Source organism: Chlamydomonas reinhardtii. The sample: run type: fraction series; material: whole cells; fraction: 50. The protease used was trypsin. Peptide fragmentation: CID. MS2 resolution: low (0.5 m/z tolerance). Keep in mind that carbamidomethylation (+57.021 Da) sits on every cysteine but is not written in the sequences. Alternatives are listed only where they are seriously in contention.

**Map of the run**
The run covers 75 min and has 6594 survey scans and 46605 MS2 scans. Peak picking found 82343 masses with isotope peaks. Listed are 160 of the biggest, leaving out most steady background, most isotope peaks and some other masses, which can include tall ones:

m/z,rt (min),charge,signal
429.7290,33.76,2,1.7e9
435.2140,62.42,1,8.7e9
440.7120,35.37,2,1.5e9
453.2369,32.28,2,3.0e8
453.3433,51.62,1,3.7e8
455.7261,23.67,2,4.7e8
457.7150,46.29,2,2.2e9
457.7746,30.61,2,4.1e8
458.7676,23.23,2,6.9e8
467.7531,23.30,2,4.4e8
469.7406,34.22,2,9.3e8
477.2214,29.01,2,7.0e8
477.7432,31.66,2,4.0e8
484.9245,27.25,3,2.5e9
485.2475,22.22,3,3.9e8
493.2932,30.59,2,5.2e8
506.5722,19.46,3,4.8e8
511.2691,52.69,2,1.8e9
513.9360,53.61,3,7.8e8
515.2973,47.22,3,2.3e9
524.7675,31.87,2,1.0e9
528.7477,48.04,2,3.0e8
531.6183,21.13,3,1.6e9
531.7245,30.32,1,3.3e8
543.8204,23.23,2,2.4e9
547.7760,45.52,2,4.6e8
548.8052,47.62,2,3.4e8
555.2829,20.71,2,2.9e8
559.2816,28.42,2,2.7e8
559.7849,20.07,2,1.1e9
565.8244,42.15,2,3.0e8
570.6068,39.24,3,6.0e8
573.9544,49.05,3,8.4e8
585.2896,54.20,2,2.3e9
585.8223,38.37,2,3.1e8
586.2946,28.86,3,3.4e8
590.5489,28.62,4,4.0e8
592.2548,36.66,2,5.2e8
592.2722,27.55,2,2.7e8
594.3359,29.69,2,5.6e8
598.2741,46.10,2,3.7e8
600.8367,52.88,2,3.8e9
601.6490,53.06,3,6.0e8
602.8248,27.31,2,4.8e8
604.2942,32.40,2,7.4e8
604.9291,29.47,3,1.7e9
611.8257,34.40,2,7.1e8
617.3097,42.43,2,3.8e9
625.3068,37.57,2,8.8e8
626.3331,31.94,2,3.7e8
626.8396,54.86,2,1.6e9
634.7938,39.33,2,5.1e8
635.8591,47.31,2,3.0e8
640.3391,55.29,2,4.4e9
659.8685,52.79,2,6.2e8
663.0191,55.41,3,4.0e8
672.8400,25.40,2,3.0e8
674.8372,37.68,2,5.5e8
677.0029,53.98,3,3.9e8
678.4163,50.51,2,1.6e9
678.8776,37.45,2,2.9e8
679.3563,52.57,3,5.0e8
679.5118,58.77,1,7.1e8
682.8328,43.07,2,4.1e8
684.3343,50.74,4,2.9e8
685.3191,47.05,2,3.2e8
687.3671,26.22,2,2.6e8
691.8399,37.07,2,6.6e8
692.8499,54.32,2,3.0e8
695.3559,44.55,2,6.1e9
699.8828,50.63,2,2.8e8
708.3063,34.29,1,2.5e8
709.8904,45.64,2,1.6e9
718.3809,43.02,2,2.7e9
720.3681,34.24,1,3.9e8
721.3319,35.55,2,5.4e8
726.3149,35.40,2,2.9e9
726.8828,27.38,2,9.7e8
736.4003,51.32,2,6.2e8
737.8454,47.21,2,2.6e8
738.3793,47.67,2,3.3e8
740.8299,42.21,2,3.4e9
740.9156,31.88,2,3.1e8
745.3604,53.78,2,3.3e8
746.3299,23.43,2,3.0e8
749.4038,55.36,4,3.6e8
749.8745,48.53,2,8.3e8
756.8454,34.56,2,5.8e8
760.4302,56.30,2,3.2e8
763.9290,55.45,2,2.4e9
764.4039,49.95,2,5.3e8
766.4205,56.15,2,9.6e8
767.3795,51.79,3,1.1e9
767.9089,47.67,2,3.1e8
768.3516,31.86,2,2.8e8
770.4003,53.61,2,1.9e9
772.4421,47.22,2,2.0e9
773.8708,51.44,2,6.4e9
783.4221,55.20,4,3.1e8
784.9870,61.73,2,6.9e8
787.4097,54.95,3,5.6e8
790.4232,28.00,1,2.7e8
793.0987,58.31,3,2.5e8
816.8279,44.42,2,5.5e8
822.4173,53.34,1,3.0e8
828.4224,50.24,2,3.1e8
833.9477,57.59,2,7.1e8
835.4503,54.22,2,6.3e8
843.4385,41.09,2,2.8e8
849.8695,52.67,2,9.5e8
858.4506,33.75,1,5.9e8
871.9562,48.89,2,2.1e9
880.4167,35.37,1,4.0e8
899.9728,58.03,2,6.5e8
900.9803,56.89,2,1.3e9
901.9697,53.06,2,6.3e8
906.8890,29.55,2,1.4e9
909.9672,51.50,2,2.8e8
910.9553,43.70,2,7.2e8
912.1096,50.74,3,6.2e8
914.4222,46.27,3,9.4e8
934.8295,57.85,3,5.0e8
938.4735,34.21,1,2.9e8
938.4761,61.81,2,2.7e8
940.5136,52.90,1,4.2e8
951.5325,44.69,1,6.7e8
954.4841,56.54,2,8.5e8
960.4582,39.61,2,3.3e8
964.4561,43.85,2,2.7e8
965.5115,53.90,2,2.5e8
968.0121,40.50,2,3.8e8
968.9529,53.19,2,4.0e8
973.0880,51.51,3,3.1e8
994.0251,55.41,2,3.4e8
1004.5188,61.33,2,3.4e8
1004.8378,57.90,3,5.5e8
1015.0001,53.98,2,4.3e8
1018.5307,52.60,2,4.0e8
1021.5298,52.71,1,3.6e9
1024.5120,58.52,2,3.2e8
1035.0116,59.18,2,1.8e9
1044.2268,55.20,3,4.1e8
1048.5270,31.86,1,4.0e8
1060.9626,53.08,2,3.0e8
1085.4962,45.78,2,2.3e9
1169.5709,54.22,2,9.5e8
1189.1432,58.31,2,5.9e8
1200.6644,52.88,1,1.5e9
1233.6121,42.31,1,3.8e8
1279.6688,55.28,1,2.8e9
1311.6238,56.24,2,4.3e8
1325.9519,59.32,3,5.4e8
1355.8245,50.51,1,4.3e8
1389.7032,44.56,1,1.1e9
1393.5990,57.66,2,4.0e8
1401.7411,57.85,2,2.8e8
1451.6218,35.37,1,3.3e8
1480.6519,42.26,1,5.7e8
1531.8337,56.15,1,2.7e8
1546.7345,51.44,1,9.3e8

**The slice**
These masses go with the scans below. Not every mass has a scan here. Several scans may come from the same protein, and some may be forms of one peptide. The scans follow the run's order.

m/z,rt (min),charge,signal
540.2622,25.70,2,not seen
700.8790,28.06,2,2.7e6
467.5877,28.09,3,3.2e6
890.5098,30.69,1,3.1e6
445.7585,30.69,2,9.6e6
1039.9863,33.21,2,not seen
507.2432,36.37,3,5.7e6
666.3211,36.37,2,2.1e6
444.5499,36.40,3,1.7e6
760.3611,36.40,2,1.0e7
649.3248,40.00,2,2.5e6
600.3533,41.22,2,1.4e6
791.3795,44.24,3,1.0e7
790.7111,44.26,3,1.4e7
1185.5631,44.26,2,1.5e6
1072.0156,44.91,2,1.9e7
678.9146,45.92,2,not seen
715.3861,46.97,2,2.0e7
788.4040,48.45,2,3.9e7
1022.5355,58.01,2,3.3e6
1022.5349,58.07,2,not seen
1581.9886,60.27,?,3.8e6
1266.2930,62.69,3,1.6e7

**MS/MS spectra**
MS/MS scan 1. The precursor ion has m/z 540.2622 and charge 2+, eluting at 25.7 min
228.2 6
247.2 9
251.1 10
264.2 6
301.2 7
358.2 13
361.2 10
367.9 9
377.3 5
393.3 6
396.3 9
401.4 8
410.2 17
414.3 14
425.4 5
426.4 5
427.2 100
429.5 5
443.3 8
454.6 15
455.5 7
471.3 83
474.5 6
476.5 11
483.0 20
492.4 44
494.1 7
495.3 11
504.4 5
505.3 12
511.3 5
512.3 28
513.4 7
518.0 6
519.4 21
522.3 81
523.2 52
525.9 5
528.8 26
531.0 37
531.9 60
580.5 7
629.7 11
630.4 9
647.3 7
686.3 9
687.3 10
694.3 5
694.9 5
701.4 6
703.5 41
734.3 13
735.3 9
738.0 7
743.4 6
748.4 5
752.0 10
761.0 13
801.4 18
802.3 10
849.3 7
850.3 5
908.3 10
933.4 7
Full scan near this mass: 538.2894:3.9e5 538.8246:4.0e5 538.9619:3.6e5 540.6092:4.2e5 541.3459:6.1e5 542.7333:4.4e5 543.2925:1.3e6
Top hit: DYDGHVFVK
Probability: 0.99
Interpreted peaks:
228.2 6 y2-H2O
247.2 9 unknown
251.1 10 a2
264.2 6 unknown
301.2 7 unknown
358.2 13 unknown
361.2 10 unknown
367.9 9 unknown
377.3 5 unknown
393.3 6 y3
396.3 9 unknown
401.4 8 y7^2+
410.2 17 unknown
414.3 14 unknown
425.4 5 unknown
426.4 5 unknown
427.2 100 unknown
429.5 5 unknown
443.3 8 unknown
454.6 15 unknown
455.5 7 unknown
471.3 83 unknown
474.5 6 unknown
476.5 11 unknown
483.0 20 y8^2+
492.4 44 y4
494.1 7 unknown
495.3 11 unknown
504.4 5 unknown
505.3 12 unknown
511.3 5 unknown
512.3 28 unknown
513.4 7 unknown
518.0 6 unknown
519.4 21 unknown
522.3 81 unknown
523.2 52 unknown
525.9 5 unknown
528.8 26 unknown
531.0 37 p-H2O^2+
531.9 60 unknown
580.5 7 unknown
629.7 11 y5
630.4 9 unknown
647.3 7 unknown
686.3 9 y6
687.3 10 b6
694.3 5 unknown
694.9 5 unknown
701.4 6 unknown
703.5 41 unknown
734.3 13 unknown
735.3 9 unknown
738.0 7 unknown
743.4 6 unknown
748.4 5 unknown
752.0 10 unknown
761.0 13 unknown
801.4 18 y7
802.3 10 y7 iso1
849.3 7 unknown
850.3 5 unknown
908.3 10 unknown
933.4 7 b8

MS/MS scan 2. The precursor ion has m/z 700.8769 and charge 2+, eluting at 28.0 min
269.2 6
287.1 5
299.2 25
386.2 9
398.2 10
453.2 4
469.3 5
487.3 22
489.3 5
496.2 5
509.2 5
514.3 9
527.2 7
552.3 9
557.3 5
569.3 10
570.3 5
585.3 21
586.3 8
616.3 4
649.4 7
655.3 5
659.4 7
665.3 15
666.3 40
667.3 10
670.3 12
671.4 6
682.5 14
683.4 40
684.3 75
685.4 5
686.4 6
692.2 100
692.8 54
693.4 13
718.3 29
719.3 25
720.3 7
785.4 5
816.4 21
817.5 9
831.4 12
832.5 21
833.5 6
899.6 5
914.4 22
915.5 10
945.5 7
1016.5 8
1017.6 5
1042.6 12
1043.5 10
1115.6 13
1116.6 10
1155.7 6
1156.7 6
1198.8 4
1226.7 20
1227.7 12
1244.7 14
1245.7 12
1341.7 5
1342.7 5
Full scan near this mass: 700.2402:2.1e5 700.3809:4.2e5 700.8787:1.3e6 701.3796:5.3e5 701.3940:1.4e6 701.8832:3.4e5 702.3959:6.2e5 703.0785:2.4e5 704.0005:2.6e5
Top hit: REVAELSEQLAR
Probability: 0.99
Interpreted peaks:
269.2 6 b2-NH3
287.1 5 unknown
299.2 25 unknown
386.2 9 unknown
398.2 10 unknown
453.2 4 unknown
469.3 5 y4-H2O
487.3 22 y4
489.3 5 unknown
496.2 5 unknown
509.2 5 unknown
514.3 9 unknown
527.2 7 unknown
552.3 9 unknown
557.3 5 a5
569.3 10 unknown
570.3 5 unknown
585.3 21 b5
586.3 8 b5 iso1
616.3 4 y5
649.4 7 unknown
655.3 5 unknown
659.4 7 unknown
665.3 15 unknown
666.3 40 unknown
667.3 10 unknown
670.3 12 unknown
671.4 6 unknown
682.5 14 unknown
683.4 40 unknown
684.3 75 unknown
685.4 5 unknown
686.4 6 y6-NH3
692.2 100 p-H2O^2+
692.8 54 p-NH3^2+
693.4 13 unknown
718.3 29 unknown
719.3 25 unknown
720.3 7 unknown
785.4 5 b7
816.4 21 y7
817.5 9 y7 iso1
831.4 12 unknown
832.5 21 unknown
833.5 6 unknown
899.6 5 unknown
914.4 22 b8
915.5 10 b8 iso1
945.5 7 y8
1016.5 8 y9
1017.6 5 y9 iso1
1042.6 12 b9
1043.5 10 b9 iso1
1115.6 13 y10
1116.6 10 y10 iso1
1155.7 6 b10
1156.7 6 unknown
1198.8 4 unknown
1226.7 20 b11
1227.7 12 b11 iso1
1244.7 14 y11
1245.7 12 y11 iso1
1341.7 5 unknown
1342.7 5 unknown

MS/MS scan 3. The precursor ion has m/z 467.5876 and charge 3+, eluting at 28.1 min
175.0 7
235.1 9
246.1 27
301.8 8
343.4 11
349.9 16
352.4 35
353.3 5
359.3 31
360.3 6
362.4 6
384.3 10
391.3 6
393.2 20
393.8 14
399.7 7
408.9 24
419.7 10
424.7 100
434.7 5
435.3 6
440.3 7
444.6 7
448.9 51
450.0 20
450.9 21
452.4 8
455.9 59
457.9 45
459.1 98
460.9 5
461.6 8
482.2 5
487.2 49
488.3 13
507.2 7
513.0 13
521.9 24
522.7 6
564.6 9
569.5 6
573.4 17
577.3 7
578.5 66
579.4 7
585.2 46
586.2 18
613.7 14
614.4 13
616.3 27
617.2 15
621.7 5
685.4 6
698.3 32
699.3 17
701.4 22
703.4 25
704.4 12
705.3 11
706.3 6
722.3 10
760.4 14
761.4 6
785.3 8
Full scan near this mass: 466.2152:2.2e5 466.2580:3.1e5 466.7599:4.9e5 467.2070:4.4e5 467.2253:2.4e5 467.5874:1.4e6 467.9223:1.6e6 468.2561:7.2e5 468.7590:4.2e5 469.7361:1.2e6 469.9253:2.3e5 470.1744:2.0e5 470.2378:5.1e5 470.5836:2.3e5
The same neutral mass as scan 2, in a different charge state and at about the same time. Recurring here: that scan's b5, b7, y4 and y5.
Top hit: REVAELSEQLAR
Probability: 0.99
Interpreted peaks:
175.0 7 y1
235.1 9 unknown
246.1 27 y2
301.8 8 unknown
343.4 11 unknown
349.9 16 b6^2+
352.4 35 y6^2+
353.3 5 unknown
359.3 31 y3
360.3 6 y3 iso1
362.4 6 unknown
384.3 10 b7-H2O^2+
391.3 6 unknown
393.2 20 b7^2+
393.8 14 unknown
399.7 7 y7-H2O^2+
408.9 24 y7^2+
419.7 10 unknown
424.7 100 unknown
434.7 5 unknown
435.3 6 unknown
440.3 7 unknown
444.6 7 unknown
448.9 51 b8-H2O^2+
450.0 20 unknown
450.9 21 unknown
452.4 8 unknown
455.9 59 unknown
457.9 45 b8^2+
459.1 98 unknown
460.9 5 unknown
461.6 8 unknown
482.2 5 unknown
487.2 49 y4
488.3 13 y4 iso1
507.2 7 unknown
513.0 13 unknown
521.9 24 b9^2+
522.7 6 unknown
564.6 9 unknown
569.5 6 unknown
573.4 17 unknown
577.3 7 unknown
578.5 66 b10^2+
579.4 7 unknown
585.2 46 b5
586.2 18 b5 iso1
613.7 14 b11^2+ or y11-H2O^2+
614.4 13 unknown
616.3 27 y5
617.2 15 unknown
621.7 5 unknown
685.4 6 unknown
698.3 32 b6
699.3 17 b6 iso1
701.4 22 unknown
703.4 25 y6
704.4 12 y6 iso1
705.3 11 unknown
706.3 6 unknown
722.3 10 unknown
760.4 14 unknown
761.4 6 unknown
785.3 8 b7

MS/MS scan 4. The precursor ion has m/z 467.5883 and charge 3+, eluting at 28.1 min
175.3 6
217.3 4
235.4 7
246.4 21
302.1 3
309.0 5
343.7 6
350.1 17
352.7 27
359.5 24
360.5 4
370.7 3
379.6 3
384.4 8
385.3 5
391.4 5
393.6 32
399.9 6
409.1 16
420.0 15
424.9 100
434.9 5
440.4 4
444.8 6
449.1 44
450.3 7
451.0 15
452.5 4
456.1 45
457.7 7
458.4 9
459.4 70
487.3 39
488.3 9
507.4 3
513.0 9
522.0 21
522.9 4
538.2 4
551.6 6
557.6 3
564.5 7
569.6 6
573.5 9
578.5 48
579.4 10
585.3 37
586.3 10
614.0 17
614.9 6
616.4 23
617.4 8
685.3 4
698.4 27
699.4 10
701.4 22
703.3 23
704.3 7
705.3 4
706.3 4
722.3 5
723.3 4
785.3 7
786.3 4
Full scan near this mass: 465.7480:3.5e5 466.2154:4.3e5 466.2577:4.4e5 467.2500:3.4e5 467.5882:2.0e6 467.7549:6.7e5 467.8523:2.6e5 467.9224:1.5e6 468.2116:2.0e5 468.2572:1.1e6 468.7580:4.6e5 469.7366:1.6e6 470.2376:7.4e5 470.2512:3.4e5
Same precursor as scan 3 and at about the same time. The peaks in common include that scan's b8^2+, b9^2+, b10^2+, y4, y5, y6, y6^2+ and y7^2+.
Top hit: REVAELSEQLAR
Probability: 0.99
Interpreted peaks:
175.3 6 unknown
217.3 4 unknown
235.4 7 unknown
246.4 21 unknown
302.1 3 unknown
309.0 5 unknown
343.7 6 unknown
350.1 17 b6^2+
352.7 27 y6^2+
359.5 24 unknown
360.5 4 unknown
370.7 3 unknown
379.6 3 unknown
384.4 8 b7-H2O^2+
385.3 5 unknown
391.4 5 unknown
393.6 32 b7^2+
399.9 6 unknown
409.1 16 y7^2+
420.0 15 unknown
424.9 100 unknown
434.9 5 unknown
440.4 4 unknown
444.8 6 unknown
449.1 44 unknown
450.3 7 unknown
451.0 15 unknown
452.5 4 unknown
456.1 45 unknown
457.7 7 b8^2+
458.4 9 unknown
459.4 70 unknown
487.3 39 y4
488.3 9 y4 iso1
507.4 3 unknown
513.0 9 b9-H2O^2+
522.0 21 b9^2+
522.9 4 unknown
538.2 4 unknown
551.6 6 unknown
557.6 3 unknown
564.5 7 unknown
569.6 6 unknown
573.5 9 unknown
578.5 48 b10^2+
579.4 10 unknown
585.3 37 b5
586.3 10 b5 iso1
614.0 17 b11^2+ or y11-H2O^2+
614.9 6 unknown
616.4 23 y5
617.4 8 y5 iso1
685.3 4 unknown
698.4 27 b6
699.4 10 b6 iso1
701.4 22 unknown
703.3 23 y6
704.3 7 y6 iso1
705.3 4 unknown
706.3 4 unknown
722.3 5 unknown
723.3 4 unknown
785.3 7 b7
786.3 4 b7 iso1

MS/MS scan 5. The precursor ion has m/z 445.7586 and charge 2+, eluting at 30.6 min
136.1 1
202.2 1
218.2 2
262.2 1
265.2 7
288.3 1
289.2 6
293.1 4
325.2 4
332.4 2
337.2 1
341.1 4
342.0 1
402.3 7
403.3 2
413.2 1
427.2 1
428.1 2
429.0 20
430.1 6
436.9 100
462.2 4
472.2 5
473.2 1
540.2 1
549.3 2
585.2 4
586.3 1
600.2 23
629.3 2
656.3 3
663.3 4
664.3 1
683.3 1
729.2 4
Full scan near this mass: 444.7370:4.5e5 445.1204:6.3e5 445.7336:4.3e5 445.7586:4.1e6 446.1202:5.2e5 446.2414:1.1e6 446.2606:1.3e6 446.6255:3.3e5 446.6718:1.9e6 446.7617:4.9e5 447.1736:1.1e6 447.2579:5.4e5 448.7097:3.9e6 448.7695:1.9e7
Top hit: QVNFLAAK
Probability: 0.99
Interpreted peaks:
136.1 1 unknown
202.2 1 unknown
218.2 2 y2
262.2 1 unknown
265.2 7 unknown
288.3 1 unknown
289.2 6 y3
293.1 4 unknown
325.2 4 b3-NH3
332.4 2 y6^2+
337.2 1 unknown
341.1 4 unknown
342.0 1 unknown
402.3 7 y4
403.3 2 y4 iso1
413.2 1 unknown
427.2 1 unknown
428.1 2 unknown
429.0 20 unknown
430.1 6 unknown
436.9 100 p-H2O^2+
462.2 4 unknown
472.2 5 b4-NH3
473.2 1 b4-NH3 iso1
540.2 1 unknown
549.3 2 unknown
585.2 4 b5-NH3
586.3 1 b5-NH3 iso1
600.2 23 unknown
629.3 2 unknown
656.3 3 b6-NH3
663.3 4 y6
664.3 1 y6 iso1
683.3 1 unknown
729.2 4 unknown

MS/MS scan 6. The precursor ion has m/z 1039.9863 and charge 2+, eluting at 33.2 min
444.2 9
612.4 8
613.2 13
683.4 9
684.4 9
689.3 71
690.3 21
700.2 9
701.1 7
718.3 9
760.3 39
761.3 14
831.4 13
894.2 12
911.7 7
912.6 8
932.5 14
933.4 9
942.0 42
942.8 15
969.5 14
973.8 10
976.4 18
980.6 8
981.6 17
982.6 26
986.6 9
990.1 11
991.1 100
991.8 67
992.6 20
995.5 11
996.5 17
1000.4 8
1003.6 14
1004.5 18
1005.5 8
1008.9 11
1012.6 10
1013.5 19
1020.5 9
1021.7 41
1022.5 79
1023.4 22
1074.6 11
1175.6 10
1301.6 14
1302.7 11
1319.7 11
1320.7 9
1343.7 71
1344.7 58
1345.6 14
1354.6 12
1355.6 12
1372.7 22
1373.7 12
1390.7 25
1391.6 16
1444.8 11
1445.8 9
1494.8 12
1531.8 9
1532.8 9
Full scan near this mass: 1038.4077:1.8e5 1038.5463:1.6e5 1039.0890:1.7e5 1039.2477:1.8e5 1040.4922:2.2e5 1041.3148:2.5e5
Top hit: SSSGTQSTPATAATAAPGDWSK
Probability: 0.99
Interpreted peaks:
444.2 9 unknown
612.4 8 unknown
613.2 13 unknown
683.4 9 unknown
684.4 9 unknown
689.3 71 y6
690.3 21 y6 iso1
700.2 9 unknown
701.1 7 unknown
718.3 9 b8-H2O
760.3 39 y7
761.3 14 y7 iso1
831.4 13 y8
894.2 12 unknown
911.7 7 unknown
912.6 8 unknown
932.5 14 y9
933.4 9 y9 iso1
942.0 42 unknown
942.8 15 unknown
969.5 14 unknown
973.8 10 unknown
976.4 18 unknown
980.6 8 unknown
981.6 17 unknown
982.6 26 unknown
986.6 9 unknown
990.1 11 unknown
991.1 100 unknown
991.8 67 unknown
992.6 20 unknown
995.5 11 unknown
996.5 17 y21^2+
1000.4 8 unknown
1003.6 14 y10
1004.5 18 unknown
1005.5 8 unknown
1008.9 11 unknown
1012.6 10 unknown
1013.5 19 unknown
1020.5 9 unknown
1021.7 41 unknown
1022.5 79 unknown
1023.4 22 unknown
1074.6 11 y11
1175.6 10 y12
1301.6 14 b15-H2O
1302.7 11 b15-H2O iso1
1319.7 11 b15
1320.7 9 b15 iso1
1343.7 71 y14
1344.7 58 y14 iso1
1345.6 14 unknown
1354.6 12 unknown
1355.6 12 unknown
1372.7 22 b16-H2O
1373.7 12 unknown
1390.7 25 b16
1391.6 16 b16 iso1
1444.8 11 y15
1445.8 9 y15 iso1
1494.8 12 unknown
1531.8 9 y16
1532.8 9 y16 iso1

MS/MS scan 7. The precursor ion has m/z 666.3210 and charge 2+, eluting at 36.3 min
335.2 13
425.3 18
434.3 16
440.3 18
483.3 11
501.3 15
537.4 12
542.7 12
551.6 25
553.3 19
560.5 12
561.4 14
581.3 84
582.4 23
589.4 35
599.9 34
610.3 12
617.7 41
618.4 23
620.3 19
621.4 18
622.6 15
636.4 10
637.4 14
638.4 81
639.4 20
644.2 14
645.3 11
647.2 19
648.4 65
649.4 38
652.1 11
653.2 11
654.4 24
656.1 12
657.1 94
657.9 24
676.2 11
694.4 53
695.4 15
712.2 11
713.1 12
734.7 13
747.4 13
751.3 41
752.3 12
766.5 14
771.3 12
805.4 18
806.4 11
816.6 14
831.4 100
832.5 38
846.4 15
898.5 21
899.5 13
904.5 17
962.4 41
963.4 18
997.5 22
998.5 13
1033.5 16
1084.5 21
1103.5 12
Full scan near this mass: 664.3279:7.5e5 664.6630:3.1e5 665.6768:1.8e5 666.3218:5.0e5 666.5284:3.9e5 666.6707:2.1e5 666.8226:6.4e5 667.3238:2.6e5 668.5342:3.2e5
Top hit: PGGSAMHIFVCR
Probability: 0.99
Interpreted peaks:
335.2 13 y2
425.3 18 unknown
434.3 16 y3
440.3 18 unknown
483.3 11 b6-H2O
501.3 15 b6
537.4 12 unknown
542.7 12 unknown
551.6 25 unknown
553.3 19 unknown
560.5 12 unknown
561.4 14 unknown
581.3 84 y4
582.4 23 y4 iso1
589.4 35 y10^2+
599.9 34 unknown
610.3 12 unknown
617.7 41 y11^2+
618.4 23 unknown
620.3 19 b7-H2O
621.4 18 unknown
622.6 15 unknown
636.4 10 unknown
637.4 14 unknown
638.4 81 b7
639.4 20 b7 iso1
644.2 14 unknown
645.3 11 unknown
647.2 19 unknown
648.4 65 unknown
649.4 38 unknown
652.1 11 unknown
653.2 11 unknown
654.4 24 unknown
656.1 12 unknown
657.1 94 p-H2O^2+
657.9 24 unknown
676.2 11 unknown
694.4 53 y5
695.4 15 y5 iso1
712.2 11 unknown
713.1 12 unknown
734.7 13 unknown
747.4 13 unknown
751.3 41 b8
752.3 12 b8 iso1
766.5 14 unknown
771.3 12 unknown
805.4 18 unknown
806.4 11 unknown
816.6 14 unknown
831.4 100 y6
832.5 38 y6 iso1
846.4 15 unknown
898.5 21 b9
899.5 13 b9 iso1
904.5 17 unknown
962.4 41 y7
963.4 18 y7 iso1
997.5 22 b10
998.5 13 b10 iso1
1033.5 16 y8
1084.5 21 unknown
1103.5 12 y9-NH3

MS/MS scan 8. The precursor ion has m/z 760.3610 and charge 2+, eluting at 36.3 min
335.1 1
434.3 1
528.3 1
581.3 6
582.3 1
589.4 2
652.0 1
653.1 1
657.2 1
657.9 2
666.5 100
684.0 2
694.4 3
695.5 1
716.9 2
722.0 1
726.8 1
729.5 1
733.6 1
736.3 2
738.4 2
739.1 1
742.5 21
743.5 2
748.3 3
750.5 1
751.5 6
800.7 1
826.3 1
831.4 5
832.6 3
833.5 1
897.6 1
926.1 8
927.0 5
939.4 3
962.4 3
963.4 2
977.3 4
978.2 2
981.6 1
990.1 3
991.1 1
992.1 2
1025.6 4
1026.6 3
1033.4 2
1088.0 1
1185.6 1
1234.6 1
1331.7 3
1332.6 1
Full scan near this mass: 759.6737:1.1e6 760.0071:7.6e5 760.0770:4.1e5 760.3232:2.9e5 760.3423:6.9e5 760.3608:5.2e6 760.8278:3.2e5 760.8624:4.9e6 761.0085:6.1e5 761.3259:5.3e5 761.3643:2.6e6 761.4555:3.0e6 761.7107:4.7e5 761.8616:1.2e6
Compared with scan 7, the neutral mass is about 188.08 Da heavier. The two peak together, so the shorter may have broken off the longer in the ion source. Recurring here: that scan's y2, y4, y5, y6, y7 and y8. Shifted by that mass: scan 7's b7 to 826.3 (b9 here), b8 to 939.4 (b10 here), b10 to 1185.6 (b12 here).
Top hit: STPGGSAMHIFVCR
Probability: 0.99
Interpreted peaks:
335.1 1 y2
434.3 1 unknown
528.3 1 unknown
581.3 6 y4
582.3 1 y4 iso1
589.4 2 unknown
652.0 1 unknown
653.1 1 unknown
657.2 1 unknown
657.9 2 unknown
666.5 100 y12^2+
684.0 2 unknown
694.4 3 y5
695.5 1 y5 iso1
716.9 2 unknown
722.0 1 unknown
726.8 1 unknown
729.5 1 unknown
733.6 1 unknown
736.3 2 unknown
738.4 2 unknown
739.1 1 unknown
742.5 21 unknown
743.5 2 unknown
748.3 3 unknown
750.5 1 unknown
751.5 6 p-H2O^2+
800.7 1 unknown
826.3 1 b9
831.4 5 y6
832.6 3 y6 iso1
833.5 1 unknown
897.6 1 unknown
926.1 8 unknown
927.0 5 unknown
939.4 3 b10
962.4 3 y7
963.4 2 y7 iso1
977.3 4 unknown
978.2 2 unknown
981.6 1 unknown
990.1 3 unknown
991.1 1 unknown
992.1 2 unknown
1025.6 4 unknown
1026.6 3 unknown
1033.4 2 y8
1088.0 1 unknown
1185.6 1 b12
1234.6 1 unknown
1331.7 3 y12
1332.6 1 y12 iso1

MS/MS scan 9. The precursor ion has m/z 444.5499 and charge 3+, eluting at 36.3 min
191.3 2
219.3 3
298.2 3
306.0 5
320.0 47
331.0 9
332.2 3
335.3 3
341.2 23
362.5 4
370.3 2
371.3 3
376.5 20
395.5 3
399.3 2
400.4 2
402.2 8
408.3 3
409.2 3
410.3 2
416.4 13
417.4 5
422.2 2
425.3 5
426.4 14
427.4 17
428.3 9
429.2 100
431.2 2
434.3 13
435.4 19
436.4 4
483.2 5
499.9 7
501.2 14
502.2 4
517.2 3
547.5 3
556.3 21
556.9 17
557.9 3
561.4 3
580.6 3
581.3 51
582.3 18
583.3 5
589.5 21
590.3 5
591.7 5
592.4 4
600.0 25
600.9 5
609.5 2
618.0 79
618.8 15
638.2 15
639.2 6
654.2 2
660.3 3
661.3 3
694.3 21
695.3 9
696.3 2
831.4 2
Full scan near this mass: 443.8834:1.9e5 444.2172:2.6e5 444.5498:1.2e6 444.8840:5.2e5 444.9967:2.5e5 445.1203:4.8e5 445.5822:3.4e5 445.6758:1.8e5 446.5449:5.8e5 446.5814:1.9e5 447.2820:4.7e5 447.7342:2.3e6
The same neutral mass as scan 7, in a different charge state and at about the same time. The peaks in common include scan 7's b7, y2, y3, y4, y5, y6, y10^2+ and y11^2+.
Top hit: PGGSAMHIFVCR
Probability: 0.99
Interpreted peaks:
191.3 2 unknown
219.3 3 unknown
298.2 3 unknown
306.0 5 unknown
320.0 47 b7^2+
331.0 9 unknown
332.2 3 unknown
335.3 3 y2
341.2 23 unknown
362.5 4 unknown
370.3 2 b5
371.3 3 unknown
376.5 20 b8^2+
395.5 3 unknown
399.3 2 unknown
400.4 2 unknown
402.2 8 unknown
408.3 3 unknown
409.2 3 unknown
410.3 2 unknown
416.4 13 y6^2+
417.4 5 unknown
422.2 2 unknown
425.3 5 unknown
426.4 14 unknown
427.4 17 unknown
428.3 9 unknown
429.2 100 unknown
431.2 2 unknown
434.3 13 y3
435.4 19 unknown
436.4 4 unknown
483.2 5 unknown
499.9 7 unknown
501.2 14 b6
502.2 4 b6 iso1
517.2 3 y8^2+
547.5 3 unknown
556.3 21 unknown
556.9 17 unknown
557.9 3 unknown
561.4 3 unknown
580.6 3 unknown
581.3 51 y4
582.3 18 y4 iso1
583.3 5 unknown
589.5 21 y10^2+
590.3 5 unknown
591.7 5 unknown
592.4 4 unknown
600.0 25 unknown
600.9 5 unknown
609.5 2 unknown
618.0 79 y11^2+
618.8 15 unknown
638.2 15 b7
639.2 6 b7 iso1
654.2 2 unknown
660.3 3 unknown
661.3 3 unknown
694.3 21 y5
695.3 9 y5 iso1
696.3 2 unknown
831.4 2 y6

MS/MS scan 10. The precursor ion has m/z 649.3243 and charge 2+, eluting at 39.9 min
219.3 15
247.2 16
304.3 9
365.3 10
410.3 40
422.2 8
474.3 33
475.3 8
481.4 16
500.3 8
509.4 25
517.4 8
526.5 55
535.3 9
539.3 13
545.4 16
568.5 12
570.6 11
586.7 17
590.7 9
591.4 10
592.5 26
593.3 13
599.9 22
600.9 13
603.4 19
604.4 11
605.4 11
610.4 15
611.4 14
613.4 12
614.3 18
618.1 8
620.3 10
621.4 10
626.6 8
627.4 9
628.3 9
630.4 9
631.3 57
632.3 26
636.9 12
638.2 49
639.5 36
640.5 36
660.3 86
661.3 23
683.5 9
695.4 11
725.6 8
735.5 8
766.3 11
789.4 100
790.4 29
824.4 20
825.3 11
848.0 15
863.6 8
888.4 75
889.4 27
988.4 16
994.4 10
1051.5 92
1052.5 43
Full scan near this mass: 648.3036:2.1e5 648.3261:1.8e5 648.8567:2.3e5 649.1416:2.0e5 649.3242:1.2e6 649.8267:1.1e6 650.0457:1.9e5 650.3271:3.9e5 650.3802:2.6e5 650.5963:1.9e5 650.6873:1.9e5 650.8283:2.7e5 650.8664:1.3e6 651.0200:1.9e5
Top hit: VFYVEGEGIER
Probability: 0.99
Interpreted peaks:
219.3 15 unknown
247.2 16 b2
304.3 9 y2
365.3 10 unknown
410.3 40 b3
422.2 8 unknown
474.3 33 y4
475.3 8 y4 iso1
481.4 16 a4
500.3 8 unknown
509.4 25 b4
517.4 8 unknown
526.5 55 y9^2+
535.3 9 unknown
539.3 13 unknown
545.4 16 unknown
568.5 12 unknown
570.6 11 unknown
586.7 17 unknown
590.7 9 unknown
591.4 10 unknown
592.5 26 unknown
593.3 13 unknown
599.9 22 y10^2+
600.9 13 unknown
603.4 19 y5
604.4 11 unknown
605.4 11 unknown
610.4 15 a5
611.4 14 unknown
613.4 12 unknown
614.3 18 unknown
618.1 8 unknown
620.3 10 b5-H2O
621.4 10 unknown
626.6 8 unknown
627.4 9 unknown
628.3 9 unknown
630.4 9 unknown
631.3 57 unknown
632.3 26 unknown
636.9 12 unknown
638.2 49 b5
639.5 36 unknown
640.5 36 p-H2O^2+
660.3 86 y6
661.3 23 y6 iso1
683.5 9 unknown
695.4 11 b6
725.6 8 unknown
735.5 8 unknown
766.3 11 unknown
789.4 100 y7
790.4 29 y7 iso1
824.4 20 b7
825.3 11 b7 iso1
848.0 15 unknown
863.6 8 unknown
888.4 75 y8
889.4 27 y8 iso1
988.4 16 unknown
994.4 10 b9
1051.5 92 y9
1052.5 43 y9 iso1

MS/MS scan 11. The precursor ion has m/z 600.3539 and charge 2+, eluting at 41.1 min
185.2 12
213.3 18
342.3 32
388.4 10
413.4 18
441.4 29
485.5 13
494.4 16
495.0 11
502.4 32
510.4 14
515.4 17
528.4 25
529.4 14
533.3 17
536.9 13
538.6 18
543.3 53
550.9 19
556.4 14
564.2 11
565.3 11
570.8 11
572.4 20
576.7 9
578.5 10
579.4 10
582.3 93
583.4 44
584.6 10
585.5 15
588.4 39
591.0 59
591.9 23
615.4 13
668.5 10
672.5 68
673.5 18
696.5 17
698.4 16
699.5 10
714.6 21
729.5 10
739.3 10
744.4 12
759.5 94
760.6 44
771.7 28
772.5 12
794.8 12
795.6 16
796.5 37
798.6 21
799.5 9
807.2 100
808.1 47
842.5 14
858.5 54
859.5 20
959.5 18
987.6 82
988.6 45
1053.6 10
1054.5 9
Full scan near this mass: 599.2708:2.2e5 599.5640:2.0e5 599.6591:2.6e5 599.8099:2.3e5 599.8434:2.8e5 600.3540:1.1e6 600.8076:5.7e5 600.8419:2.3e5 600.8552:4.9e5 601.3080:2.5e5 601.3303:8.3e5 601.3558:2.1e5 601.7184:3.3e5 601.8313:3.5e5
Top hit: VLEVSGINGALK
Probability: 0.99
Interpreted peaks:
185.2 12 a2
213.3 18 b2
342.3 32 b3
388.4 10 y4
413.4 18 a4
441.4 29 b4
485.5 13 unknown
494.4 16 y10^2+
495.0 11 unknown
502.4 32 y5
510.4 14 b5-H2O
515.4 17 unknown
528.4 25 b5
529.4 14 unknown
533.3 17 unknown
536.9 13 unknown
538.6 18 unknown
543.3 53 unknown
550.9 19 y11^2+
556.4 14 unknown
564.2 11 unknown
565.3 11 unknown
570.8 11 unknown
572.4 20 unknown
576.7 9 unknown
578.5 10 unknown
579.4 10 unknown
582.3 93 unknown
583.4 44 unknown
584.6 10 unknown
585.5 15 b6
588.4 39 unknown
591.0 59 p-H2O^2+
591.9 23 unknown
615.4 13 y6
668.5 10 unknown
672.5 68 y7
673.5 18 y7 iso1
696.5 17 unknown
698.4 16 b7
699.5 10 unknown
714.6 21 unknown
729.5 10 unknown
739.3 10 unknown
744.4 12 unknown
759.5 94 y8
760.6 44 y8 iso1
771.7 28 unknown
772.5 12 unknown
794.8 12 unknown
795.6 16 b8-NH3
796.5 37 unknown
798.6 21 unknown
799.5 9 unknown
807.2 100 unknown
808.1 47 unknown
842.5 14 unknown
858.5 54 y9
859.5 20 y9 iso1
959.5 18 unknown
987.6 82 y10
988.6 45 y10 iso1
1053.6 10 b11
1054.5 9 unknown

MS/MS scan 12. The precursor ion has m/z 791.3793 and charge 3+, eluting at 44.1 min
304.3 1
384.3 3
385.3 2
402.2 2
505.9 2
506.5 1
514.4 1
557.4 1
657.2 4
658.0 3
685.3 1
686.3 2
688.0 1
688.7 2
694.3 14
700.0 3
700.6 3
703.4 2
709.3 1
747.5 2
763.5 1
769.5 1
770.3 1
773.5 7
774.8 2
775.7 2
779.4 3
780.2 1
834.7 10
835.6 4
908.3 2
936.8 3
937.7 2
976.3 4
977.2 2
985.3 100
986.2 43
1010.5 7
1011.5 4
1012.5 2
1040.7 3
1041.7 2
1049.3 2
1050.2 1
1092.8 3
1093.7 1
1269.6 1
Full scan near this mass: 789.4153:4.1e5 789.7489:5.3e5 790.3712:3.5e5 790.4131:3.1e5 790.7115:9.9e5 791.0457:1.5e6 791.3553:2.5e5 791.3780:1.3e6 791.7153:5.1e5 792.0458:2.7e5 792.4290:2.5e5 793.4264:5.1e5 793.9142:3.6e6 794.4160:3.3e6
Top hit: WSQPGFTPTVCVPVQHEDASK selected as M+2
Probability: 0.98
Interpreted peaks:
304.3 1 unknown
384.3 3 b3-H2O
385.3 2 unknown
402.2 2 unknown
505.9 2 unknown
506.5 1 unknown
514.4 1 unknown
557.4 1 unknown
657.2 4 y18^3+
658.0 3 unknown
685.3 1 unknown
686.3 2 unknown
688.0 1 unknown
688.7 2 unknown
694.3 14 unknown
700.0 3 y19^3+
700.6 3 unknown
703.4 2 b6
709.3 1 unknown
747.5 2 unknown
763.5 1 unknown
769.5 1 unknown
770.3 1 unknown
773.5 7 unknown
774.8 2 unknown
775.7 2 unknown
779.4 3 unknown
780.2 1 unknown
834.7 10 y15^2+
835.6 4 unknown
908.3 2 y16^2+
936.8 3 y17^2+
937.7 2 unknown
976.3 4 unknown
977.2 2 unknown
985.3 100 y18^2+
986.2 43 unknown
1010.5 7 y9
1011.5 4 y9 iso1
1012.5 2 unknown
1040.7 3 unknown
1041.7 2 unknown
1049.3 2 unknown
1050.2 1 unknown
1092.8 3 y20^2+
1093.7 1 unknown
1269.6 1 y11

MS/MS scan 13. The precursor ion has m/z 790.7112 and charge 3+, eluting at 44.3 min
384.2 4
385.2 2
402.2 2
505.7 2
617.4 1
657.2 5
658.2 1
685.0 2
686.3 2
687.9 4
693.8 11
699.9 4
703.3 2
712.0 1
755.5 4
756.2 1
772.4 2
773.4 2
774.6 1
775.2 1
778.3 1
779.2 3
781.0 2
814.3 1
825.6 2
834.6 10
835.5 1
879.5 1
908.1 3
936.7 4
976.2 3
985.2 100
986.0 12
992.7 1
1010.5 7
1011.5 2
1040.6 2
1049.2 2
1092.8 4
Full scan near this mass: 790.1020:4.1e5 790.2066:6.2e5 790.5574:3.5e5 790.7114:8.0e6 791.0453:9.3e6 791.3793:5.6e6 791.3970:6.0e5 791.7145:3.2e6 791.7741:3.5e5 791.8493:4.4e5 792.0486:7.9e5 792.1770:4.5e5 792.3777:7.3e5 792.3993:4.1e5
Top hit: WSQPGFTPTVCVPVQHEDASK
Probability: 0.99
Interpreted peaks:
384.2 4 b3-H2O
385.2 2 unknown
402.2 2 unknown
505.7 2 unknown
617.4 1 unknown
657.2 5 y18^3+
658.2 1 unknown
685.0 2 unknown
686.3 2 unknown
687.9 4 unknown
693.8 11 y19-H2O^3+
699.9 4 y19^3+
703.3 2 unknown
712.0 1 unknown
755.5 4 unknown
756.2 1 unknown
772.4 2 unknown
773.4 2 unknown
774.6 1 unknown
775.2 1 unknown
778.3 1 unknown
779.2 3 b14^2+
781.0 2 unknown
814.3 1 unknown
825.6 2 unknown
834.6 10 y15^2+
835.5 1 unknown
879.5 1 unknown
908.1 3 y16^2+
936.7 4 y17^2+
976.2 3 unknown
985.2 100 y18^2+
986.0 12 unknown
992.7 1 unknown
1010.5 7 y9
1011.5 2 y9 iso1
1040.6 2 unknown
1049.2 2 y19^2+
1092.8 4 y20^2+

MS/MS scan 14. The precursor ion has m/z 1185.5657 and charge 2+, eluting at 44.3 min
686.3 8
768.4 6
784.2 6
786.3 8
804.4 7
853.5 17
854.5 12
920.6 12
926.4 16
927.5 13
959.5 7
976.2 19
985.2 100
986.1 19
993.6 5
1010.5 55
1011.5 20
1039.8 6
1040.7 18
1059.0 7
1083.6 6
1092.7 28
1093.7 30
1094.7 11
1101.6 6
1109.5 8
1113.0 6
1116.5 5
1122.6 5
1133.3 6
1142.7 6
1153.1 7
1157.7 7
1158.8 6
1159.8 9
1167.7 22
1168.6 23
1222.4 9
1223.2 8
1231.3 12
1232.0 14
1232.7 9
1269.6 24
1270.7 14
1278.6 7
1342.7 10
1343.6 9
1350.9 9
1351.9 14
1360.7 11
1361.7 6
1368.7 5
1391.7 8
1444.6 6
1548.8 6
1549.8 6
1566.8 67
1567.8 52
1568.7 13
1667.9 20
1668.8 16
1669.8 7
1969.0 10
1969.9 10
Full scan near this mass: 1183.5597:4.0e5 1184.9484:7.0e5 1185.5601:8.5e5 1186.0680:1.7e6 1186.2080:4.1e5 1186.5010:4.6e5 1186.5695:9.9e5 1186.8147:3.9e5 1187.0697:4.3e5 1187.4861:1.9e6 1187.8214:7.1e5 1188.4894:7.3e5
Top hit: WSQPGFTPTVCVPVQHEDASK
Probability: 0.99
Interpreted peaks:
686.3 8 y6 or b6-NH3
768.4 6 unknown
784.2 6 y14^2+
786.3 8 b7-H2O
804.4 7 b7
853.5 17 unknown
854.5 12 unknown
920.6 12 unknown
926.4 16 unknown
927.5 13 unknown
959.5 7 unknown
976.2 19 b17^2+ or y18-H2O^2+
985.2 100 y18^2+
986.1 19 unknown
993.6 5 y9-NH3
1010.5 55 y9
1011.5 20 y9 iso1
1039.8 6 unknown
1040.7 18 unknown
1059.0 7 unknown
1083.6 6 b10-H2O
1092.7 28 y20^2+ or y10-NH3
1093.7 30 unknown
1094.7 11 unknown
1101.6 6 b10
1109.5 8 y10
1113.0 6 unknown
1116.5 5 unknown
1122.6 5 unknown
1133.3 6 unknown
1142.7 6 unknown
1153.1 7 unknown
1157.7 7 unknown
1158.8 6 unknown
1159.8 9 unknown
1167.7 22 unknown
1168.6 23 unknown
1222.4 9 unknown
1223.2 8 unknown
1231.3 12 unknown
1232.0 14 unknown
1232.7 9 unknown
1269.6 24 y11
1270.7 14 y11 iso1
1278.6 7 unknown
1342.7 10 b12-H2O
1343.6 9 unknown
1350.9 9 unknown
1351.9 14 unknown
1360.7 11 b12
1361.7 6 b12 iso1
1368.7 5 y12
1391.7 8 unknown
1444.6 6 unknown
1548.8 6 y14-H2O
1549.8 6 unknown
1566.8 67 y14
1567.8 52 y14 iso1
1568.7 13 unknown
1667.9 20 y15
1668.8 16 y15 iso1
1669.8 7 unknown
1969.0 10 y18
1969.9 10 y18 iso1

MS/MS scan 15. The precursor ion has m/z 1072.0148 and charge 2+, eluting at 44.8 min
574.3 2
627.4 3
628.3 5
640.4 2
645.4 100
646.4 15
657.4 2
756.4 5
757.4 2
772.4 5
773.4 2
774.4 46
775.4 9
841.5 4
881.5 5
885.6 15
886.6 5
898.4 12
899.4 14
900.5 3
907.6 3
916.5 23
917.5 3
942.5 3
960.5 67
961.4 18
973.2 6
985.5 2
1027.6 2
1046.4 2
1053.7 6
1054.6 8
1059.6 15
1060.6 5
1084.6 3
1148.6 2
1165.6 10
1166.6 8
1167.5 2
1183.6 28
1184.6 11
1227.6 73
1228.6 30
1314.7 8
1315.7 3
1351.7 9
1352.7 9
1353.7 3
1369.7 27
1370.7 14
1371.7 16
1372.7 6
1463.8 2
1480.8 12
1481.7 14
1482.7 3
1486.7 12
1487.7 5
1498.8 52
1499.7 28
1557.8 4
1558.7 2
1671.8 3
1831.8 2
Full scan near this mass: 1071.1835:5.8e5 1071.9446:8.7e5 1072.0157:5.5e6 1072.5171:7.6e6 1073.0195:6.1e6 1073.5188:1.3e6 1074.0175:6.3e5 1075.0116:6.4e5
Top hit: VVICNADGSPAVWEPGTTNR
Probability: 0.99
Interpreted peaks:
574.3 2 unknown
627.4 3 y6-H2O
628.3 5 y6-NH3
640.4 2 b6-NH3
645.4 100 y6
646.4 15 y6 iso1
657.4 2 b6
756.4 5 y7-H2O
757.4 2 unknown
772.4 5 b7
773.4 2 b7 iso1
774.4 46 y7
775.4 9 y7 iso1
841.5 4 unknown
881.5 5 unknown
885.6 15 unknown
886.6 5 unknown
898.4 12 b9-H2O
899.4 14 b9-NH3
900.5 3 b9-NH3 iso1
907.6 3 unknown
916.5 23 b9
917.5 3 b9 iso1
942.5 3 y8-H2O
960.5 67 y8
961.4 18 y8 iso1
973.2 6 y18^2+
985.5 2 a10
1027.6 2 unknown
1046.4 2 unknown
1053.7 6 unknown
1054.6 8 unknown
1059.6 15 y9
1060.6 5 y9 iso1
1084.6 3 b11
1148.6 2 unknown
1165.6 10 b12-H2O
1166.6 8 unknown
1167.5 2 unknown
1183.6 28 b12
1184.6 11 b12 iso1
1227.6 73 y11
1228.6 30 y11 iso1
1314.7 8 y12
1315.7 3 y12 iso1
1351.7 9 b13-H2O
1352.7 9 unknown
1353.7 3 unknown
1369.7 27 b13
1370.7 14 b13 iso1
1371.7 16 y13
1372.7 6 y13 iso1
1463.8 2 unknown
1480.8 12 b14-H2O
1481.7 14 b14-NH3
1482.7 3 b14-NH3 iso1
1486.7 12 y14
1487.7 5 y14 iso1
1498.8 52 b14
1499.7 28 b14 iso1
1557.8 4 y15
1558.7 2 y15 iso1
1671.8 3 y16
1831.8 2 y17

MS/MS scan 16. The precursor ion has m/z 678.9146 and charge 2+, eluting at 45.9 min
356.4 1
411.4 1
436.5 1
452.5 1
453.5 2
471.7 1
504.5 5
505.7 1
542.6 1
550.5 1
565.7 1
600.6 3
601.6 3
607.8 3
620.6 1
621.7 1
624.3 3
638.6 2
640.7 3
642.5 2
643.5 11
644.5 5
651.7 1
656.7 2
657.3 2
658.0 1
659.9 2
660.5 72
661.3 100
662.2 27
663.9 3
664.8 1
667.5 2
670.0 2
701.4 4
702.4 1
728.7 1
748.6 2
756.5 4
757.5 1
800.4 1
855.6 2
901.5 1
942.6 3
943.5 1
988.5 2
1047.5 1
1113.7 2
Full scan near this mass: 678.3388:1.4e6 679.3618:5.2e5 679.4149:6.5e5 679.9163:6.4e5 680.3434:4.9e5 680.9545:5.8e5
Top hit: STLLSVITAARPK
Probability: 0.90
Interpreted peaks:
356.4 1 unknown
411.4 1 unknown
436.5 1 unknown
452.5 1 unknown
453.5 2 unknown
471.7 1 unknown
504.5 5 unknown
505.7 1 unknown
542.6 1 unknown
550.5 1 unknown
565.7 1 unknown
600.6 3 unknown
601.6 3 unknown
607.8 3 unknown
620.6 1 unknown
621.7 1 unknown
624.3 3 unknown
638.6 2 unknown
640.7 3 unknown
642.5 2 unknown
643.5 11 y6
644.5 5 y6 iso1
651.7 1 unknown
656.7 2 unknown
657.3 2 unknown
658.0 1 unknown
659.9 2 unknown
660.5 72 unknown
661.3 100 unknown
662.2 27 unknown
663.9 3 unknown
664.8 1 unknown
667.5 2 unknown
670.0 2 unknown
701.4 4 unknown
702.4 1 unknown
728.7 1 unknown
748.6 2 unknown
756.5 4 y7
757.5 1 y7 iso1
800.4 1 unknown
855.6 2 y8
901.5 1 unknown
942.6 3 y9
943.5 1 y9 iso1
988.5 2 unknown
1047.5 1 unknown
1113.7 2 unknown

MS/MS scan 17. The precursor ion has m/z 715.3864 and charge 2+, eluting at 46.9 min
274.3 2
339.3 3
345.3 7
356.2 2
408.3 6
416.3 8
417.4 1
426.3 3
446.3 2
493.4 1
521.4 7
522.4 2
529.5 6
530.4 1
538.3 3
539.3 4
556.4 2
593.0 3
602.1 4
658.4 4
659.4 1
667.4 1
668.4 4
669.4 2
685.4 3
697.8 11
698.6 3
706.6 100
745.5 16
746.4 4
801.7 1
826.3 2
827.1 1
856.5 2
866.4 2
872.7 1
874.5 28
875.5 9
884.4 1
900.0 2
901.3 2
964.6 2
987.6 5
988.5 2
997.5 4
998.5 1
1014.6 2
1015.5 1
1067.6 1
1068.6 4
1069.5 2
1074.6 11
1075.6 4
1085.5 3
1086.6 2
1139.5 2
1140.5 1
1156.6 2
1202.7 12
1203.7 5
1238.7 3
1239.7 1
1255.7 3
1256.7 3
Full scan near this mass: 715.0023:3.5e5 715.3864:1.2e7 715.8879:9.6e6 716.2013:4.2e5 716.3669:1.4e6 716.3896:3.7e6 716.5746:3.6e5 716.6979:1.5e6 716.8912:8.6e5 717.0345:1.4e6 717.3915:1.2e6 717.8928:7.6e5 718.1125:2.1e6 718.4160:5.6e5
Top hit: QVQSLESELAAVR
Probability: 0.99
Interpreted peaks:
274.3 2 y2
339.3 3 b3-NH3
345.3 7 y3
356.2 2 unknown
408.3 6 unknown
416.3 8 y4
417.4 1 y4 iso1
426.3 3 b4-NH3
446.3 2 unknown
493.4 1 unknown
521.4 7 unknown
522.4 2 unknown
529.5 6 y5
530.4 1 y5 iso1
538.3 3 b5-H2O
539.3 4 b5-NH3
556.4 2 b5
593.0 3 unknown
602.1 4 y11^2+
658.4 4 y6
659.4 1 y6 iso1
667.4 1 unknown
668.4 4 b6-NH3
669.4 2 b6-NH3 iso1
685.4 3 b6
697.8 11 unknown
698.6 3 unknown
706.6 100 p-H2O^2+
745.5 16 y7
746.4 4 y7 iso1
801.7 1 unknown
826.3 2 unknown
827.1 1 unknown
856.5 2 unknown
866.4 2 unknown
872.7 1 unknown
874.5 28 y8
875.5 9 y8 iso1
884.4 1 unknown
900.0 2 unknown
901.3 2 unknown
964.6 2 unknown
987.6 5 y9
988.5 2 y9 iso1
997.5 4 b9-NH3
998.5 1 b9-NH3 iso1
1014.6 2 b9
1015.5 1 b9 iso1
1067.6 1 unknown
1068.6 4 b10-NH3
1069.5 2 b10-NH3 iso1
1074.6 11 y10
1075.6 4 y10 iso1
1085.5 3 b10
1086.6 2 b10 iso1
1139.5 2 b11-NH3
1140.5 1 b11-NH3 iso1
1156.6 2 b11
1202.7 12 y11
1203.7 5 y11 iso1
1238.7 3 b12-NH3
1239.7 1 b12-NH3 iso1
1255.7 3 b12
1256.7 3 b12 iso1

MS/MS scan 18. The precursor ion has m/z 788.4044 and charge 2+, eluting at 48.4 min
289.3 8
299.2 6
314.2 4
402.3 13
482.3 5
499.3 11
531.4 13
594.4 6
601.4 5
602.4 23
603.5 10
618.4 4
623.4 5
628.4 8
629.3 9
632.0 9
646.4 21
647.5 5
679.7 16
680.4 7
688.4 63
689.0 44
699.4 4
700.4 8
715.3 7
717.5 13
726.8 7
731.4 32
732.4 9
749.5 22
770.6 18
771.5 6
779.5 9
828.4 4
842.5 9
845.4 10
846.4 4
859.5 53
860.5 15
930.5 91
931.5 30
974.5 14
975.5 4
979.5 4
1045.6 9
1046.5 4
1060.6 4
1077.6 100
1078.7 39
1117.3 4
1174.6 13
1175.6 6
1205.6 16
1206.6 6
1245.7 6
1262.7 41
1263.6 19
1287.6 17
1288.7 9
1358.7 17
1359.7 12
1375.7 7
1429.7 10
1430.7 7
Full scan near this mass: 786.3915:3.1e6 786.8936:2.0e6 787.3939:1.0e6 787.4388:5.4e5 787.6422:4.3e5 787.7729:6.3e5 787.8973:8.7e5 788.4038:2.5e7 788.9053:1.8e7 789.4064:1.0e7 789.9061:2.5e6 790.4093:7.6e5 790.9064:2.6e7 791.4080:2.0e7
Top hit: AELGQFAQEAELAAK
Probability: 0.99
Interpreted peaks:
289.3 8 y3
299.2 6 unknown
314.2 4 b3
402.3 13 y4
482.3 5 b5-NH3
499.3 11 b5
531.4 13 y5
594.4 6 y11-H2O^2+
601.4 5 unknown
602.4 23 y6
603.5 10 unknown
618.4 4 a6
623.4 5 unknown
628.4 8 b6-H2O
629.3 9 b6-NH3
632.0 9 y12^2+
646.4 21 b6
647.5 5 b6 iso1
679.7 16 unknown
680.4 7 unknown
688.4 63 y13^2+
689.0 44 unknown
699.4 4 b7-H2O
700.4 8 b7-NH3
715.3 7 unknown
717.5 13 b7
726.8 7 unknown
731.4 32 y7
732.4 9 y7 iso1
749.5 22 unknown
770.6 18 unknown
771.5 6 unknown
779.5 9 p-H2O^2+
828.4 4 b8-NH3
842.5 9 y8-NH3
845.4 10 b8
846.4 4 b8 iso1
859.5 53 y8
860.5 15 y8 iso1
930.5 91 y9
931.5 30 y9 iso1
974.5 14 b9
975.5 4 b9 iso1
979.5 4 unknown
1045.6 9 b10
1046.5 4 b10 iso1
1060.6 4 y10-NH3
1077.6 100 y10
1078.7 39 y10 iso1
1117.3 4 unknown
1174.6 13 b11
1175.6 6 b11 iso1
1205.6 16 y11
1206.6 6 y11 iso1
1245.7 6 y12-NH3
1262.7 41 y12
1263.6 19 y12 iso1
1287.6 17 b12
1288.7 9 b12 iso1
1358.7 17 b13
1359.7 12 b13 iso1
1375.7 7 y13
1429.7 10 b14
1430.7 7 b14 iso1

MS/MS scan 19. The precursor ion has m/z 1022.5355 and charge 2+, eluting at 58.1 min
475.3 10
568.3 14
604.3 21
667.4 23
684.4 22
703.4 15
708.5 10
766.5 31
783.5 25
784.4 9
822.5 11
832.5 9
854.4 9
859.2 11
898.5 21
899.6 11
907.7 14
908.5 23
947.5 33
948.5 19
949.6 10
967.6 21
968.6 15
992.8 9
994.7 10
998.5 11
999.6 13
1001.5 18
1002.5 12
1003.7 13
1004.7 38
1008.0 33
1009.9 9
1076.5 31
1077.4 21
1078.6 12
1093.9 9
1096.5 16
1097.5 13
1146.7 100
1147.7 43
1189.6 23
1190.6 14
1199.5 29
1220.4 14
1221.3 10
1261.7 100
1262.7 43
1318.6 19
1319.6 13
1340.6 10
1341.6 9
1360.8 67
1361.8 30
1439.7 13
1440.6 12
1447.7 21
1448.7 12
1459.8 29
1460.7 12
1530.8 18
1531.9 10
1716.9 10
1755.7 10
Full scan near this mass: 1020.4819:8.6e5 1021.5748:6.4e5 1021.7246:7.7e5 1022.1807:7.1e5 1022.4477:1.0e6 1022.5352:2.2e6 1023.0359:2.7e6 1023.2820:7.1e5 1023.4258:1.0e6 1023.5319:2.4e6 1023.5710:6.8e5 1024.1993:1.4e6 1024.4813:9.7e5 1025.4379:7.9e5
Top hit: GGNVWAVVDPNLNSLSVFR
Probability: 0.99
Interpreted peaks:
475.3 10 unknown
568.3 14 b6-NH3
604.3 21 unknown
667.4 23 b7-NH3
684.4 22 b7
703.4 15 unknown
708.5 10 y6
766.5 31 unknown
783.5 25 b8
784.4 9 b8 iso1
822.5 11 y7
832.5 9 unknown
854.4 9 unknown
859.2 11 y15^2+
898.5 21 b9
899.6 11 b9 iso1
907.7 14 unknown
908.5 23 y16^2+
947.5 33 unknown
948.5 19 unknown
949.6 10 unknown
967.6 21 a10
968.6 15 unknown
992.8 9 unknown
994.7 10 unknown
998.5 11 unknown
999.6 13 unknown
1001.5 18 unknown
1002.5 12 unknown
1003.7 13 unknown
1004.7 38 unknown
1008.0 33 unknown
1009.9 9 unknown
1076.5 31 unknown
1077.4 21 unknown
1078.6 12 unknown
1093.9 9 unknown
1096.5 16 unknown
1097.5 13 unknown
1146.7 100 y10
1147.7 43 y10 iso1
1189.6 23 unknown
1190.6 14 unknown
1199.5 29 unknown
1220.4 14 unknown
1221.3 10 unknown
1261.7 100 y11
1262.7 43 y11 iso1
1318.6 19 b13-H2O
1319.6 13 b13-H2O iso1
1340.6 10 unknown
1341.6 9 unknown
1360.8 67 y12
1361.8 30 y12 iso1
1439.7 13 unknown
1440.6 12 unknown
1447.7 21 unknown
1448.7 12 unknown
1459.8 29 y13
1460.7 12 y13 iso1
1530.8 18 y14
1531.9 10 y14 iso1
1716.9 10 y15
1755.7 10 unknown

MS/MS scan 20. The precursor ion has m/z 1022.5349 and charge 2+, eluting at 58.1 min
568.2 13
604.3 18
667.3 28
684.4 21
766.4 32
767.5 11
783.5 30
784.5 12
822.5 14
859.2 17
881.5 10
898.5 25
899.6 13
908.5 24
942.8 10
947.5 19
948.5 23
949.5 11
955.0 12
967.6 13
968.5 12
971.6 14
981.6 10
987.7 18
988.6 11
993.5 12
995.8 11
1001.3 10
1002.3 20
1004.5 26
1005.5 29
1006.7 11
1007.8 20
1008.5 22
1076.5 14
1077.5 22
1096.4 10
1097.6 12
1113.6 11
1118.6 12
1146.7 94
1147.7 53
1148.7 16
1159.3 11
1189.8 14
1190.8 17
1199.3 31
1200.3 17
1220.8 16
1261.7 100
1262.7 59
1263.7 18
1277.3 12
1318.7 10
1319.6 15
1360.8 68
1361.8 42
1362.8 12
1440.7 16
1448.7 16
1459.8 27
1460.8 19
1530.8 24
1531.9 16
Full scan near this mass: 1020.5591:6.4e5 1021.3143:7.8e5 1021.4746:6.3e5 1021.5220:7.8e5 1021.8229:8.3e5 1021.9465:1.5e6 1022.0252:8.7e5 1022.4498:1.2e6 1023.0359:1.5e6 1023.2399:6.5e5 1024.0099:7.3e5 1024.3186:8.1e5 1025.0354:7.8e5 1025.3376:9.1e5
Same precursor as scan 19 and at about the same time. Recurring here: that scan's y7, y10, y11, y12, y13, y14, y15^2+ and y16^2+.
Top hit: GGNVWAVVDPNLNSLSVFR
Probability: 0.99
Interpreted peaks:
568.2 13 b6-NH3
604.3 18 unknown
667.3 28 b7-NH3
684.4 21 b7
766.4 32 unknown
767.5 11 unknown
783.5 30 b8
784.5 12 b8 iso1
822.5 14 y7
859.2 17 y15^2+
881.5 10 b9-NH3
898.5 25 b9
899.6 13 b9 iso1
908.5 24 y16^2+
942.8 10 unknown
947.5 19 unknown
948.5 23 unknown
949.5 11 unknown
955.0 12 unknown
967.6 13 a10
968.5 12 unknown
971.6 14 unknown
981.6 10 unknown
987.7 18 unknown
988.6 11 unknown
993.5 12 unknown
995.8 11 unknown
1001.3 10 unknown
1002.3 20 unknown
1004.5 26 unknown
1005.5 29 unknown
1006.7 11 unknown
1007.8 20 unknown
1008.5 22 unknown
1076.5 14 unknown
1077.5 22 unknown
1096.4 10 unknown
1097.6 12 unknown
1113.6 11 unknown
1118.6 12 unknown
1146.7 94 y10
1147.7 53 y10 iso1
1148.7 16 unknown
1159.3 11 unknown
1189.8 14 unknown
1190.8 17 unknown
1199.3 31 unknown
1200.3 17 unknown
1220.8 16 unknown
1261.7 100 y11
1262.7 59 y11 iso1
1263.7 18 unknown
1277.3 12 unknown
1318.7 10 b13-H2O
1319.6 15 b13-NH3
1360.8 68 y12
1361.8 42 y12 iso1
1362.8 12 unknown
1440.7 16 unknown
1448.7 16 unknown
1459.8 27 y13
1460.8 19 y13 iso1
1530.8 24 y14
1531.9 16 y14 iso1

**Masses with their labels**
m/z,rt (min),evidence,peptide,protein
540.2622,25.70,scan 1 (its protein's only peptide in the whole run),DYDGHVFVK,Uncharacterized protein (A8HMW1) (rests on one peptide)
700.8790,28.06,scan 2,REVAELSEQLAR,CBM20 domain-containing protein (A0A2K3DEF9)
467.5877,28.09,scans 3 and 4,REVAELSEQLAR,CBM20 domain-containing protein (A0A2K3DEF9)
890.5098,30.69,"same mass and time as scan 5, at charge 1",QVNFLAAK,CBM20 domain-containing protein (A0A2K3DEF9)
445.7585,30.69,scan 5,QVNFLAAK,CBM20 domain-containing protein (A0A2K3DEF9)
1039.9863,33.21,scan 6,SSSGTQSTPATAATAAPGDWSK,Uncharacterized protein (A0A2K3DA02)
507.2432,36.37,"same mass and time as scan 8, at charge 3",STPGGSAMHIFVCR,CBM20 domain-containing protein (A0A2K3DEF9)
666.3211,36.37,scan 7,PGGSAMHIFVCR,CBM20 domain-containing protein (A0A2K3DEF9)
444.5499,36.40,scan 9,PGGSAMHIFVCR,CBM20 domain-containing protein (A0A2K3DEF9)
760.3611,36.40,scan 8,STPGGSAMHIFVCR,CBM20 domain-containing protein (A0A2K3DEF9)
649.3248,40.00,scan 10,VFYVEGEGIER,Uncharacterized protein (A0A2K3DA02)
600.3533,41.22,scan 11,VLEVSGINGALK,Uncharacterized protein (A0A2K3DA02)
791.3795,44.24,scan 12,WSQPGFTPTVCVPVQHEDASK selected as M+2,CBM20 domain-containing protein (A0A2K3DEF9)
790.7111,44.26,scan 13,WSQPGFTPTVCVPVQHEDASK,CBM20 domain-containing protein (A0A2K3DEF9)
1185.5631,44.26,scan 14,WSQPGFTPTVCVPVQHEDASK,CBM20 domain-containing protein (A0A2K3DEF9)
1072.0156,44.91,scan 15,VVICNADGSPAVWEPGTTNR,CBM20 domain-containing protein (A0A2K3DEF9)
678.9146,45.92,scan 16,STLLSVITAARPK,Uncharacterized protein (A0A2K3DA02)
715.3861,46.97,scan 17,QVQSLESELAAVR,CBM20 domain-containing protein (A0A2K3DEF9)
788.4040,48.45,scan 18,AELGQFAQEAELAAK,CBM20 domain-containing protein (A0A2K3DEF9)
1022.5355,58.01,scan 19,GGNVWAVVDPNLNSLSVFR,Uncharacterized protein (A0A2K3DA02)
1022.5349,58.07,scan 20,GGNVWAVVDPNLNSLSVFR,Uncharacterized protein (A0A2K3DA02)
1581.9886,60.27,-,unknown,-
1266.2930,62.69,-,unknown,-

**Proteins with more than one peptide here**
- Scans 2, 3, 4, 5, 7, 8, 9, 12, 13, 14, 15, 17 and 18: 8 peptides of CBM20 domain-containing protein (CHLRE_09g394547v5, A0A2K3DEF9). These scans cover residues 305-324, 331-365, 391-403, 418-432, 439-450 and 458-465 of its 521 residues.
- Scans 6, 10, 11, 16, 19 and 20: 5 peptides of Uncharacterized protein (CHLRE_10g433100v5, A0A2K3DA02). These scans cover residues 78-99, 219-237, 353-365, 558-568 and 587-598 of its 653 residues.